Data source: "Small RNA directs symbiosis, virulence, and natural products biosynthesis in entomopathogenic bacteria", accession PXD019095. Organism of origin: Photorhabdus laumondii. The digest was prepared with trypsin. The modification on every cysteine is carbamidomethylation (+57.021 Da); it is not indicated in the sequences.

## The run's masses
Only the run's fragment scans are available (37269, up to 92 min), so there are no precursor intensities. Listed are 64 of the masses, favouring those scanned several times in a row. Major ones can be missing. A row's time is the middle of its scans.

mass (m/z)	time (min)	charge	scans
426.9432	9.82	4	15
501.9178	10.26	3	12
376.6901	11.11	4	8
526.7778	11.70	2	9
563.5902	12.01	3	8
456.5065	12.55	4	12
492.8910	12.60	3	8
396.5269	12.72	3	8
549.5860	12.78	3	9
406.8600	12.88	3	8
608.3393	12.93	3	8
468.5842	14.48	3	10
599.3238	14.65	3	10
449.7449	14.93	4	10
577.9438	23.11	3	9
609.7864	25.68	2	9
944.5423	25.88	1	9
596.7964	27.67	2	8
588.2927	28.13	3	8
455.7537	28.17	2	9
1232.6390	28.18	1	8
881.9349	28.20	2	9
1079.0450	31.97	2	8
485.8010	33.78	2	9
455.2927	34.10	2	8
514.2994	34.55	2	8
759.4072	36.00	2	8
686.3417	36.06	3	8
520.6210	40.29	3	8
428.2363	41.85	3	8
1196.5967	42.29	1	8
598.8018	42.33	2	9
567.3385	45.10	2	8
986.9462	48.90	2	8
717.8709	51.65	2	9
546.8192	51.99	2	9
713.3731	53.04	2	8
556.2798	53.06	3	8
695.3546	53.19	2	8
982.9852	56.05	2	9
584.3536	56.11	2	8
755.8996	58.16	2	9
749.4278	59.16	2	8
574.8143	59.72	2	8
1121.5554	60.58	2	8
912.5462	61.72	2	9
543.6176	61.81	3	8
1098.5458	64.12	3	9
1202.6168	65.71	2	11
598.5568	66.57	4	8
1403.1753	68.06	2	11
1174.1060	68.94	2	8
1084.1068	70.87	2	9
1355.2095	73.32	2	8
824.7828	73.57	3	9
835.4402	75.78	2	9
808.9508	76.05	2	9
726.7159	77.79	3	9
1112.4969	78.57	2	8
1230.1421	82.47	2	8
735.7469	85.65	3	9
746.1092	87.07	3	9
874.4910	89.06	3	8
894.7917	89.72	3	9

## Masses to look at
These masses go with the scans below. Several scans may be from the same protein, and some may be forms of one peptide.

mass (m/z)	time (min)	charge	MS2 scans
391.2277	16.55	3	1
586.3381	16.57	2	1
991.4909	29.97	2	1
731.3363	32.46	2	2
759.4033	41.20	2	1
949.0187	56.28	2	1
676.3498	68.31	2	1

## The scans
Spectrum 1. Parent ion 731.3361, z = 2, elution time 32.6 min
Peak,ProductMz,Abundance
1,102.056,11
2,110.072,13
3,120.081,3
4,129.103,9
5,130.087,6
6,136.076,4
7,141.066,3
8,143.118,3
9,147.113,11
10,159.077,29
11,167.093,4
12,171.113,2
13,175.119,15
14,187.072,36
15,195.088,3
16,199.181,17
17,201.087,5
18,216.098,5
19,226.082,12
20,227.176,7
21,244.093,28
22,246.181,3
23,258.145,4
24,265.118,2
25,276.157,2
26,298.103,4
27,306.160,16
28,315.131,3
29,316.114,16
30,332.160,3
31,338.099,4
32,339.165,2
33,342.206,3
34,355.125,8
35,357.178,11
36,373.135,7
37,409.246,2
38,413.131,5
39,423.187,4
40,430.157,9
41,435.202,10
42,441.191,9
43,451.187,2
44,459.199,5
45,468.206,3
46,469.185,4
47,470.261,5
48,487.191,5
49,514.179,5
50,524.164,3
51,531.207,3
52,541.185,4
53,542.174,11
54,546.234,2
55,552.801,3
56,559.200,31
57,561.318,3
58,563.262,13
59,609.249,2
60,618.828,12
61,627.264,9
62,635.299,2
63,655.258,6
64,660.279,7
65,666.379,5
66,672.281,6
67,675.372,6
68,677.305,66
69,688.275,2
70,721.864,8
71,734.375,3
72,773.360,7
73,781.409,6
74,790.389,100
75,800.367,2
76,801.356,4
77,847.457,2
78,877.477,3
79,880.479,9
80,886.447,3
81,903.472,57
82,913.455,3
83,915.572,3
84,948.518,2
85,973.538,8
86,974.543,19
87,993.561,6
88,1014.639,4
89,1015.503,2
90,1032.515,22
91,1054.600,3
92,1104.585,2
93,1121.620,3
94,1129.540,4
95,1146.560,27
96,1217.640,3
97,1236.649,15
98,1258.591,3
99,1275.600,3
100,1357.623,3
Candidate: DAENEIINQEMR
Confidence: 0.99
Close rivals: nothing close
Interpreted peaks:
* 175.119 = y1
* 306.160 = y2
* 435.202 = y3
* 563.262 = y4
* 677.305 = y5
* 790.389 = y6
* 903.472 = y7
* 1032.515 = y8
* 1146.560 = y9
* 1275.600 = y10
* 187.072 = b2
* 316.114 = b3
* 430.157 = b4
* 559.200 = b5
* 672.281 = b6
* 546.234 = y4-NH3
* 660.279 = y5-NH3
* 773.360 = y6-NH3
* 886.447 = y7-NH3
* 1129.540 = y9-NH3
* 298.103 = b3-H2O
* 413.131 = b4-NH3
* 541.185 = b5-H2O
* 542.174 = b5-NH3
* 655.258 = b6-NH3
* 159.077 = a2
* 531.207 = a5
* 201.087 = int AE
* 216.098 = int EN-CO
* 226.082 = int EN-H2O
* 244.093 = int EN
* 315.131 = int AEN
* 339.165 = int NEI-H2O
* 355.125 = int ENE-H2O
* 357.178 = int NEI
* 373.135 = int ENE
* 102.056 = imm(E)
Likely co-fragmented peptide: IIDQLVDKEYVK, charge 2, m/z 731.91; its peaks: y1 147.113, b2 227.176, y2 246.181, b3 342.206, y3 409.246, b4 470.261, y5 666.379, y6 781.409, y7 880.479, y8 993.561, y9 1121.620, b10 1217.640, y10 1236.649

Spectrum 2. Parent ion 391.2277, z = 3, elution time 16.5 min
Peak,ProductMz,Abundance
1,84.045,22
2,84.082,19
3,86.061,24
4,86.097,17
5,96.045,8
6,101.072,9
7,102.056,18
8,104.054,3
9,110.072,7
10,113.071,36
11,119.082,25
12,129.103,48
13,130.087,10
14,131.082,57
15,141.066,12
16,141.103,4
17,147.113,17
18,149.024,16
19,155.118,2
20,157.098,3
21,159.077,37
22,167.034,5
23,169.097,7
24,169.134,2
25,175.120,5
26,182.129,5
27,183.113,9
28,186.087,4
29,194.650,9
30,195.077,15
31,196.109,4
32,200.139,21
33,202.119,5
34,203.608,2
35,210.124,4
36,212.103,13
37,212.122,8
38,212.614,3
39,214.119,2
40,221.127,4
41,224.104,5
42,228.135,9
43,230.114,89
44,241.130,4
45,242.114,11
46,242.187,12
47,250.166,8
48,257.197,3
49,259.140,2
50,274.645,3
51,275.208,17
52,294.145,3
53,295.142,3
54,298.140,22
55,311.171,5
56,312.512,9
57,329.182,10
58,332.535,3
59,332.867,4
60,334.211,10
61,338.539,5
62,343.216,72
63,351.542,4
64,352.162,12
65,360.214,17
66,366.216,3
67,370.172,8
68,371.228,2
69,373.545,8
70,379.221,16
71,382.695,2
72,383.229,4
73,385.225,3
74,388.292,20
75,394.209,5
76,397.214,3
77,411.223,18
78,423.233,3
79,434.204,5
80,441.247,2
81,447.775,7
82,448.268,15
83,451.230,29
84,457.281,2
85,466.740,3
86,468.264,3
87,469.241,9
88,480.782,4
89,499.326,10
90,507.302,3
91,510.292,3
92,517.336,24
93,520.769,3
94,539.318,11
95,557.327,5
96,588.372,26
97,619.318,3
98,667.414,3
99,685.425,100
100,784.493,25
Candidate: GTTQVPAELKK
Confidence: 0.99
Close rivals: nothing close
Interpreted peaks:
* 147.113 = y1
* 275.208 = y2
* 388.292 = y3
* 194.650 = y3 2+
* 517.336 = y4
* 588.372 = y5
* 685.425 = y6
* 343.216 = y6 2+
* 784.493 = y7
* 507.302 = y9 2+
* 338.539 = y9 3+
* 159.077 = b2
* 129.103 = y1-H2O
* 130.087 = y1-NH3
* 257.197 = y2-H2O
* 499.326 = y4-H2O
* 250.166 = y4-H2O 2+
* 667.414 = y6-H2O
* 334.211 = y6-H2O 2+
* 447.775 = y8-H2O 2+
* 448.268 = y8-NH3 2+
* 141.066 = b2-H2O
* 242.114 = b3-H2O
* 370.172 = b4-H2O
* 469.241 = b5-H2O
* 131.082 = a2
* 385.225 = precursor-H2O 3+
* 141.103 = int PA-CO
* 169.097 = int PA
* 200.139 = int QV-CO
* 202.119 = int TQ-CO
* 212.103 = int TQ-H2O
* 228.135 = int QV
* 230.114 = int TQ
* 242.187 = int LK
* 298.140 = int PAE
* 311.171 = int TQV-H2O
* 329.182 = int TQV
* 371.228 = int ELK
* 397.214 = int VPAE
* 411.223 = int PAEL
* 539.318 = int PAELK
* 84.045 = imm(E-H2O)
* 84.082 = imm(K-NH3)
* 86.097 = imm(L/I)
* 101.072 = imm(Q)
* 102.056 = imm(E)

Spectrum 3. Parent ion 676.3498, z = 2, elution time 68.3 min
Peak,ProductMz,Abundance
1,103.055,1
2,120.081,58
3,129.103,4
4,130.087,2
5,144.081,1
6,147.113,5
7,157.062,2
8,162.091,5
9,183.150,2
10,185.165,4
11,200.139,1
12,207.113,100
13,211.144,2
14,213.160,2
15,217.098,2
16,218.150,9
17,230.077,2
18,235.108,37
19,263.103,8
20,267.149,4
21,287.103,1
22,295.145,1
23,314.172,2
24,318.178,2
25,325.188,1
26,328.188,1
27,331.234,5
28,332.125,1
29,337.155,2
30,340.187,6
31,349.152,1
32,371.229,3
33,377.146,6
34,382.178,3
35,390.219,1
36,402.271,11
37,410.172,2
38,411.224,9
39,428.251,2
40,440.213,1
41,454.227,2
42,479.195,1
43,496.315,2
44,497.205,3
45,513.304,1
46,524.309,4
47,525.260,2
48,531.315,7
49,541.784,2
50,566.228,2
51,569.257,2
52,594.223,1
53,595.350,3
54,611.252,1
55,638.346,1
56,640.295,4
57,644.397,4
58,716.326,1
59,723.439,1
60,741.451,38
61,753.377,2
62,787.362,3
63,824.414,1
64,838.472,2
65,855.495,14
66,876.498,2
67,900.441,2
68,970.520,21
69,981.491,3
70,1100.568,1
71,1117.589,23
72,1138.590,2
Candidate: SFFDNPLEALAK
Confidence: 0.99
Close rivals: nothing close
Interpreted peaks:
* 147.113 = y1
* 218.150 = y2
* 331.234 = y3
* 402.271 = y4
* 531.315 = y5
* 644.397 = y6
* 741.451 = y7
* 371.229 = y7 2+
* 855.495 = y8
* 428.251 = y8 2+
* 970.520 = y9
* 1117.589 = y10
* 235.108 = b2
* 382.178 = b3
* 497.205 = b4
* 611.252 = b5
* 129.103 = y1-H2O
* 130.087 = y1-NH3
* 200.139 = y2-H2O
* 513.304 = y5-H2O
* 723.439 = y7-H2O
* 838.472 = y8-NH3
* 1100.568 = y10-NH3
* 217.098 = b2-H2O
* 479.195 = b4-H2O
* 594.223 = b5-NH3
* 207.113 = a2
* 183.150 = int PL-CO
* 211.144 = int PL
* 230.077 = int DN
* 263.103 = int FD
* 267.149 = int FF-CO
* 295.145 = int FF
* 314.172 = int LEA
* 325.188 = int NPL
* 340.187 = int PLE
* 377.146 = int FDN
* 410.172 = int FFD
* 411.224 = int PLEA
* 440.213 = int DNPL
* 454.227 = int NPLE
* 524.309 = int PLEAL
* 595.350 = int PLEALA
* 120.081 = imm(F)

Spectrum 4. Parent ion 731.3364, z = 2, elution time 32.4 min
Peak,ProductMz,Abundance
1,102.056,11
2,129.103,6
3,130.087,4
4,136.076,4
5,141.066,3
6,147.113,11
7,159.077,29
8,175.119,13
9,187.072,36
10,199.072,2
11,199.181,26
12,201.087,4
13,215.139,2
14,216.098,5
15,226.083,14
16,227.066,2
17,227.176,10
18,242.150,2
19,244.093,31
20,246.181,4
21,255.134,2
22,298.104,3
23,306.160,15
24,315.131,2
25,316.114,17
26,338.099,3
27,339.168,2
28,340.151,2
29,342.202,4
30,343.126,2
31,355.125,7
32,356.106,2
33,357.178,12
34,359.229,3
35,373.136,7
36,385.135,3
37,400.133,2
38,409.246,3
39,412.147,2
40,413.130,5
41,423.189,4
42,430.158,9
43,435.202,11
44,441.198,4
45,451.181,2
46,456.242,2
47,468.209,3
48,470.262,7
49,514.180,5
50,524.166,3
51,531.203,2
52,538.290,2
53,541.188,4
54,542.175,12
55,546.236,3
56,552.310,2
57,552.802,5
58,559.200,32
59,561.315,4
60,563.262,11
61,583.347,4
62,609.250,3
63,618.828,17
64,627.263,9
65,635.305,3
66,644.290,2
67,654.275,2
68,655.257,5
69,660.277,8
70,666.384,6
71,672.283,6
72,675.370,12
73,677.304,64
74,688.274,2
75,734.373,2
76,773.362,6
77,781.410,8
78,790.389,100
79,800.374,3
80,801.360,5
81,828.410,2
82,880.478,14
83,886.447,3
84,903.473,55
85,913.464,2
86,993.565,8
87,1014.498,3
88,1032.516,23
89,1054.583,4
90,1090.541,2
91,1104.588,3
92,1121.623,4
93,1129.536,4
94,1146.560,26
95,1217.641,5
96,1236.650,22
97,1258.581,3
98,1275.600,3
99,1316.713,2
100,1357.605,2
The same precursor as scan 1 and at about the same time. Recurring here: that scan's y3, y4, y5, y6, y7, y8, y9 and y10.
Candidate: DAENEIINQEMR
Confidence: 0.99
Close rivals: nothing close
Interpreted peaks:
* 175.119 = y1
* 306.160 = y2
* 435.202 = y3
* 563.262 = y4
* 677.304 = y5
* 790.389 = y6
* 903.473 = y7
* 1032.516 = y8
* 1146.560 = y9
* 1275.600 = y10
* 187.072 = b2
* 316.114 = b3
* 430.158 = b4
* 559.200 = b5
* 672.283 = b6
* 546.236 = y4-NH3
* 660.277 = y5-NH3
* 773.362 = y6-NH3
* 886.447 = y7-NH3
* 1014.498 = y8-H2O
* 1129.536 = y9-NH3
* 1258.581 = y10-NH3
* 298.104 = b3-H2O
* 412.147 = b4-H2O
* 413.130 = b4-NH3
* 541.188 = b5-H2O
* 542.175 = b5-NH3
* 654.275 = b6-H2O
* 655.257 = b6-NH3
* 159.077 = a2
* 531.203 = a5
* 644.290 = a6
* 201.087 = int AE
* 216.098 = int EN-CO
* 226.083 = int EN-H2O
* 244.093 = int EN
* 315.131 = int AEN
* 339.168 = int NEI-H2O
* 355.125 = int ENE-H2O
* 357.178 = int NEI
* 373.136 = int ENE
* 102.056 = imm(E)
Likely co-fragmented peptide: IIDQLVDKEYVK, charge 2, m/z 731.91; its peaks: y1 147.113, b2 227.176, y2 246.181, b3 342.202, y3 409.246, b4 470.262, y4 538.290, b5 583.347, y5 666.384, y6 781.410, y7 880.478, y8 993.565, b9 1054.583, y9 1121.623, b10 1217.641, y10 1236.650, b11 1316.713

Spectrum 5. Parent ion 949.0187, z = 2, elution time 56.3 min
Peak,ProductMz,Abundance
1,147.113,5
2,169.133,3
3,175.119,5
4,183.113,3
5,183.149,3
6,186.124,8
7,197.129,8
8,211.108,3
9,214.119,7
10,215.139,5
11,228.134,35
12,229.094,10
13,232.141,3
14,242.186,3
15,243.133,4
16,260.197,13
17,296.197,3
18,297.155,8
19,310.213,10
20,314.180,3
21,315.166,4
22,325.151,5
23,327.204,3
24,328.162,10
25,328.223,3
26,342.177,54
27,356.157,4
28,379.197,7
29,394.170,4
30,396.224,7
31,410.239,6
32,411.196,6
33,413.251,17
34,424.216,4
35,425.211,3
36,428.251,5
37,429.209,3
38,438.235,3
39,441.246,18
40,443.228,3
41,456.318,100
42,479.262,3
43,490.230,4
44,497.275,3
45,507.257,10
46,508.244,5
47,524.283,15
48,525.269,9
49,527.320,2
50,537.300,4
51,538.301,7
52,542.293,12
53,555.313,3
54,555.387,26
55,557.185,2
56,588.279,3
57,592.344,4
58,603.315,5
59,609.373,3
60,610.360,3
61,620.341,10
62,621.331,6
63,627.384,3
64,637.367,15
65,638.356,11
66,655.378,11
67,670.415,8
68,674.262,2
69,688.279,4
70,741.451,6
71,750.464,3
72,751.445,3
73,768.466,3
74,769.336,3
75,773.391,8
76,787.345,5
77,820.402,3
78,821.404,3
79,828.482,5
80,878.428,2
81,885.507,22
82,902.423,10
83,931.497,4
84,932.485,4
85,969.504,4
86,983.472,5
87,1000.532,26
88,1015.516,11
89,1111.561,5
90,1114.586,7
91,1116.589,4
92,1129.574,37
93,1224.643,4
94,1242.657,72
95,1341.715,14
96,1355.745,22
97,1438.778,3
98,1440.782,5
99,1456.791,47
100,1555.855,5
Candidate: LNNVTILEDGSADVPVLK
Confidence: 0.99
Close rivals: nothing close
Interpreted peaks:
* 147.113 = y1
* 260.197 = y2
* 456.318 = y4
* 555.387 = y5
* 670.415 = y6
* 741.451 = y7
* 828.482 = y8
* 885.507 = y9
* 1000.532 = y10
* 1129.574 = y11
* 1242.657 = y12
* 1355.745 = y13
* 1456.791 = y14
* 1555.855 = y15
* 228.134 = b2
* 342.177 = b3
* 441.246 = b4
* 542.293 = b5
* 655.378 = b6
* 768.466 = b7
* 242.186 = y2-H2O
* 1111.561 = y11-H2O
* 1224.643 = y12-H2O
* 1438.778 = y14-H2O
* 211.108 = b2-NH3
* 325.151 = b3-NH3
* 424.216 = b4-NH3
* 524.283 = b5-H2O
* 525.269 = b5-NH3
* 637.367 = b6-H2O
* 638.356 = b6-NH3
* 314.180 = a3
* 413.251 = a4
* 627.384 = a6
* 169.133 = int VP-CO
* 186.124 = int NV-CO
* 197.129 = int VP
* 214.119 = int NV
* 215.139 = int TI
* 229.094 = int NN
* 243.133 = int LE
* 296.197 = int VPV
* 297.155 = int NVT-H2O
* 310.213 = int PVL
* 315.166 = int NVT
* 328.162 = int NNV
* 328.223 = int TIL
* 428.251 = int NVTI
* 429.209 = int NNVT

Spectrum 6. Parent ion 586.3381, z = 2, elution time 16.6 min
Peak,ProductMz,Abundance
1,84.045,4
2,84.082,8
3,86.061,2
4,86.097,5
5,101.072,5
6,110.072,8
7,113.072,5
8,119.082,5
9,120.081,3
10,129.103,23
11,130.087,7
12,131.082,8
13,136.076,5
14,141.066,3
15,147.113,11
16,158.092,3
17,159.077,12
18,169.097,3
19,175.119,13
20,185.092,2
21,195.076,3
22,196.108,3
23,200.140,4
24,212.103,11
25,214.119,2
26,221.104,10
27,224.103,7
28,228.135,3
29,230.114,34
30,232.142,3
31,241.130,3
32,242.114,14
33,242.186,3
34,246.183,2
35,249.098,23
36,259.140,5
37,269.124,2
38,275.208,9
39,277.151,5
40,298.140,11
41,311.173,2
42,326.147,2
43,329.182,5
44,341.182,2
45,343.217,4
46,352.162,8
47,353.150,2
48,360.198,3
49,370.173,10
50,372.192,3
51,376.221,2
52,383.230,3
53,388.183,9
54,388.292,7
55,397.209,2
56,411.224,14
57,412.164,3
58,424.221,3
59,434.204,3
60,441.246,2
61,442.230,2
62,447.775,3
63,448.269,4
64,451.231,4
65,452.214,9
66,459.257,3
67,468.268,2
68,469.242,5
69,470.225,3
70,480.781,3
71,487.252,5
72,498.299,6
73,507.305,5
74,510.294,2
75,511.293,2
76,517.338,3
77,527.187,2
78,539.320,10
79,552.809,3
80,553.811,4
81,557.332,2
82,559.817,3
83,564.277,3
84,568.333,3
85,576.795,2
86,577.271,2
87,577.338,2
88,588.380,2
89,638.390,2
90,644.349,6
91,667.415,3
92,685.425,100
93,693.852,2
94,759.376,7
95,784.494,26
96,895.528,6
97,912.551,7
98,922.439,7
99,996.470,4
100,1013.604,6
Same neutral mass as scan 2, in a different charge state and at about the same time. Recurring here: scan 2's y1, y2, y3, y4, y6, y6 2+, y7 and y9 2+.
Candidate: GTTQVPAELKK
Confidence: 0.99
Close rivals: nothing close
Interpreted peaks:
* 147.113 = y1
* 275.208 = y2
* 388.292 = y3
* 517.338 = y4
* 685.425 = y6
* 343.217 = y6 2+
* 784.494 = y7
* 912.551 = y8
* 1013.604 = y9
* 507.305 = y9 2+
* 159.077 = b2
* 388.183 = b4
* 487.252 = b5
* 129.103 = y1-H2O
* 130.087 = y1-NH3
* 667.415 = y6-H2O
* 895.528 = y8-NH3
* 447.775 = y8-H2O 2+
* 448.269 = y8-NH3 2+
* 498.299 = y9-H2O 2+
* 141.066 = b2-H2O
* 242.114 = b3-H2O
* 370.173 = b4-H2O
* 469.242 = b5-H2O
* 470.225 = b5-NH3
* 131.082 = a2
* 459.257 = a5
* 577.338 = precursor-H2O 2+
* 169.097 = int PA
* 200.140 = int QV-CO
* 212.103 = int TQ-H2O
* 228.135 = int QV
* 230.114 = int TQ
* 242.186 = int LK
* 298.140 = int PAE
* 311.173 = int TQV-H2O
* 329.182 = int TQV
* 397.209 = int VPAE
* 411.224 = int PAEL
* 539.320 = int PAELK
* 84.045 = imm(E-H2O)
* 84.082 = imm(K-NH3)
* 86.097 = imm(L/I)
* 101.072 = imm(Q)

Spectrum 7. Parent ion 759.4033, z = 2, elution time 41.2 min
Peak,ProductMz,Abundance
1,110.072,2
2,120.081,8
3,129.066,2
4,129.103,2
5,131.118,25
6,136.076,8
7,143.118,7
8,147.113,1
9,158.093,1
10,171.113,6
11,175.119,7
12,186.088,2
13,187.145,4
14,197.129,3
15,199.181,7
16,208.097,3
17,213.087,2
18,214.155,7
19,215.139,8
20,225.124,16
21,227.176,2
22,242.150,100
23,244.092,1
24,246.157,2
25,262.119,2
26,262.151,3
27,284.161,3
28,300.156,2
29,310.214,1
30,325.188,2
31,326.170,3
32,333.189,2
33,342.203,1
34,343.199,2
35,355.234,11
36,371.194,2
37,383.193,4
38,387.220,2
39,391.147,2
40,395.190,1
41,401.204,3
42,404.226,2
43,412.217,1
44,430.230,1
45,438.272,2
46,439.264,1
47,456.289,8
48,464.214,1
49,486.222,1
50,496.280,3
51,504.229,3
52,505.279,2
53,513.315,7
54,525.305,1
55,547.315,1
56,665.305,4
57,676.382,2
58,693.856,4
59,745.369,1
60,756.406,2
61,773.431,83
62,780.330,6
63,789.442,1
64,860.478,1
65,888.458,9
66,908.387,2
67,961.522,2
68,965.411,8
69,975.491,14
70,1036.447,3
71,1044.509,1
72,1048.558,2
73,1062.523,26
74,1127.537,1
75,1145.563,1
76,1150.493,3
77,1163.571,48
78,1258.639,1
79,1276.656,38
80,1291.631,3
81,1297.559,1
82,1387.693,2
Candidate: LQITSSDPYGPLAR
Confidence: 0.99
Close rivals: nothing close
Interpreted peaks:
* 175.119 = y1
* 246.157 = y2
* 513.315 = y5
* 676.382 = y6
* 773.431 = y7
* 387.220 = y7 2+
* 888.458 = y8
* 975.491 = y9
* 1163.571 = y11
* 1276.656 = y12
* 242.150 = b2
* 355.234 = b3
* 745.369 = b7
* 158.093 = y1-NH3
* 756.406 = y7-NH3
* 1145.563 = y11-H2O
* 1258.639 = y12-H2O
* 1387.693 = y13-NH3
* 693.856 = y13-H2O 2+
* 225.124 = b2-NH3
* 438.272 = b4-H2O
* 525.305 = b5-H2O
* 1044.509 = b10-H2O
* 214.155 = a2
* 187.145 = int IT-CO
* 197.129 = int IT-H2O
* 213.087 = int DP
* 215.139 = int IT
* 325.188 = int QIT-H2O
* 343.199 = int QIT
* 391.147 = int TSSD
* 430.230 = int QITS
* 136.076 = imm(Y)
Likely co-fragmented peptide: AVETIATAGYFNAGQDCTAASR, charge 3, m/z 758.69; its peaks: b2 171.113, y2 262.151, b3 300.156, y3 333.189, b4 401.204, y4 404.226, y5 505.279, y6 665.305, y7 780.330, y8 908.387, y9 965.411, y10 1036.447, y11 1150.493, y12 1297.559

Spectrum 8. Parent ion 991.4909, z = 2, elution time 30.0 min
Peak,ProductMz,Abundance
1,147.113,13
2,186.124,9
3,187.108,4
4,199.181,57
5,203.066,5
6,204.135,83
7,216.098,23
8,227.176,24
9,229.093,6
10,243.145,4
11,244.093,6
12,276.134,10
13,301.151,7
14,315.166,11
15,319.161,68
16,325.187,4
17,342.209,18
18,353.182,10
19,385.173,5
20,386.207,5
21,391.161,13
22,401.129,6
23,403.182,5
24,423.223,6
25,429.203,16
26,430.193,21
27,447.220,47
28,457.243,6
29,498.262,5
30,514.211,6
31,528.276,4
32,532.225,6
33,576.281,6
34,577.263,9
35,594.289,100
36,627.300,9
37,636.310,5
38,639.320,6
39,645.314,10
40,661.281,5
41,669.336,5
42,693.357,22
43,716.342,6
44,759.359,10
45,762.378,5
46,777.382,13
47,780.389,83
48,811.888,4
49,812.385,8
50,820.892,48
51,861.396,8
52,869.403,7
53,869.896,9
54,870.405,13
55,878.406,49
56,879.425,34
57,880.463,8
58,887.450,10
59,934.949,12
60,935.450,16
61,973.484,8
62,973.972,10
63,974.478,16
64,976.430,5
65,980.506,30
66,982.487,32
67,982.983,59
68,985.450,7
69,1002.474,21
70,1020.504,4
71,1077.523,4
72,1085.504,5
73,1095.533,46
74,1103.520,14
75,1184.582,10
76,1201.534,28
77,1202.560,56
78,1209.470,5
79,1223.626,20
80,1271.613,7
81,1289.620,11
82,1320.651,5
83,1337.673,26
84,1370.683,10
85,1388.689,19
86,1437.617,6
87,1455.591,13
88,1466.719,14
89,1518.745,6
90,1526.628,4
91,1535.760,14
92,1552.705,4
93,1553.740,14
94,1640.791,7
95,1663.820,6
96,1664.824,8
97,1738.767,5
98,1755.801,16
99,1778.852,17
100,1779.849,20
Candidate: LIDSSENKDTVSVFQDGK
Confidence: 0.99
Close rivals: nothing close
Interpreted peaks:
* 147.113 = y1
* 204.135 = y2
* 319.161 = y3
* 447.220 = y4
* 594.289 = y5
* 693.357 = y6
* 780.389 = y7
* 980.506 = y9
* 1095.533 = y10
* 1223.626 = y11
* 1337.673 = y12
* 669.336 = y12 2+
* 1466.719 = y13
* 1553.740 = y14
* 777.382 = y14 2+
* 1640.791 = y15
* 820.892 = y15 2+
* 1755.801 = y16
* 878.406 = y16 2+
* 934.949 = y17 2+
* 227.176 = b2
* 645.314 = b6
* 759.359 = b7
* 887.450 = b8
* 1002.474 = b9
* 1103.520 = b10
* 1289.620 = b12
* 1388.689 = b13
* 1535.760 = b14
* 1663.820 = b15
* 1778.852 = b16
* 186.124 = y2-H2O
* 187.108 = y2-NH3
* 301.151 = y3-H2O
* 429.203 = y4-H2O
* 430.193 = y4-NH3
* 576.281 = y5-H2O
* 577.263 = y5-NH3
* 762.378 = y7-H2O
* 1077.523 = y10-H2O
* 1320.651 = y12-NH3
* 811.888 = y15-H2O 2+
* 812.385 = y15-NH3 2+
* 1738.767 = y16-NH3
* 869.896 = y16-NH3 2+
* 498.262 = b5-H2O
* 627.300 = b6-H2O
* 985.450 = b9-NH3
* 1085.504 = b10-H2O
* 1184.582 = b11-H2O
* 1271.613 = b12-H2O
* 636.310 = b12-H2O 2+
* 1370.683 = b13-H2O
* 1518.745 = b14-NH3
* 199.181 = a2
* 974.478 = a9
* 982.487 = precursor-H2O 2+
* 982.983 = precursor-NH3 2+
* 203.066 = int DS
* 216.098 = int EN-CO
* 243.145 = int NK
* 244.093 = int EN
* 276.134 = int FQ
* 391.161 = int FQD
* 403.182 = int IDSS
* 870.405 = y16-NH3 2+ M+1
* 935.450 = y17 2+ M+1
* 1664.824 = b15 M+1
* 1779.849 = b16 M+1

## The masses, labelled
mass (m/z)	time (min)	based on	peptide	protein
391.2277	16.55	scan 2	GTTQVPAELKK	lptE
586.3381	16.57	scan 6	GTTQVPAELKK	lptE
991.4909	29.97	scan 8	LIDSSENKDTVSVFQDGK	lptE
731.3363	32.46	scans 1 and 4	DAENEIINQEMR	lptE
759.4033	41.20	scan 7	LQITSSDPYGPLAR	lptE
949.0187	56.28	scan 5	LNNVTILEDGSADVPVLK	lptE
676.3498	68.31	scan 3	SFFDNPLEALAK	lptE

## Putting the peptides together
- Scans 1, 2, 3, 4, 5, 6, 7 and 8: 6 peptides of LPS-assembly lipoprotein LptE (lptE, Q7N756). These scans cover residues 26-50, 58-93 and 124-147 of its 182 residues.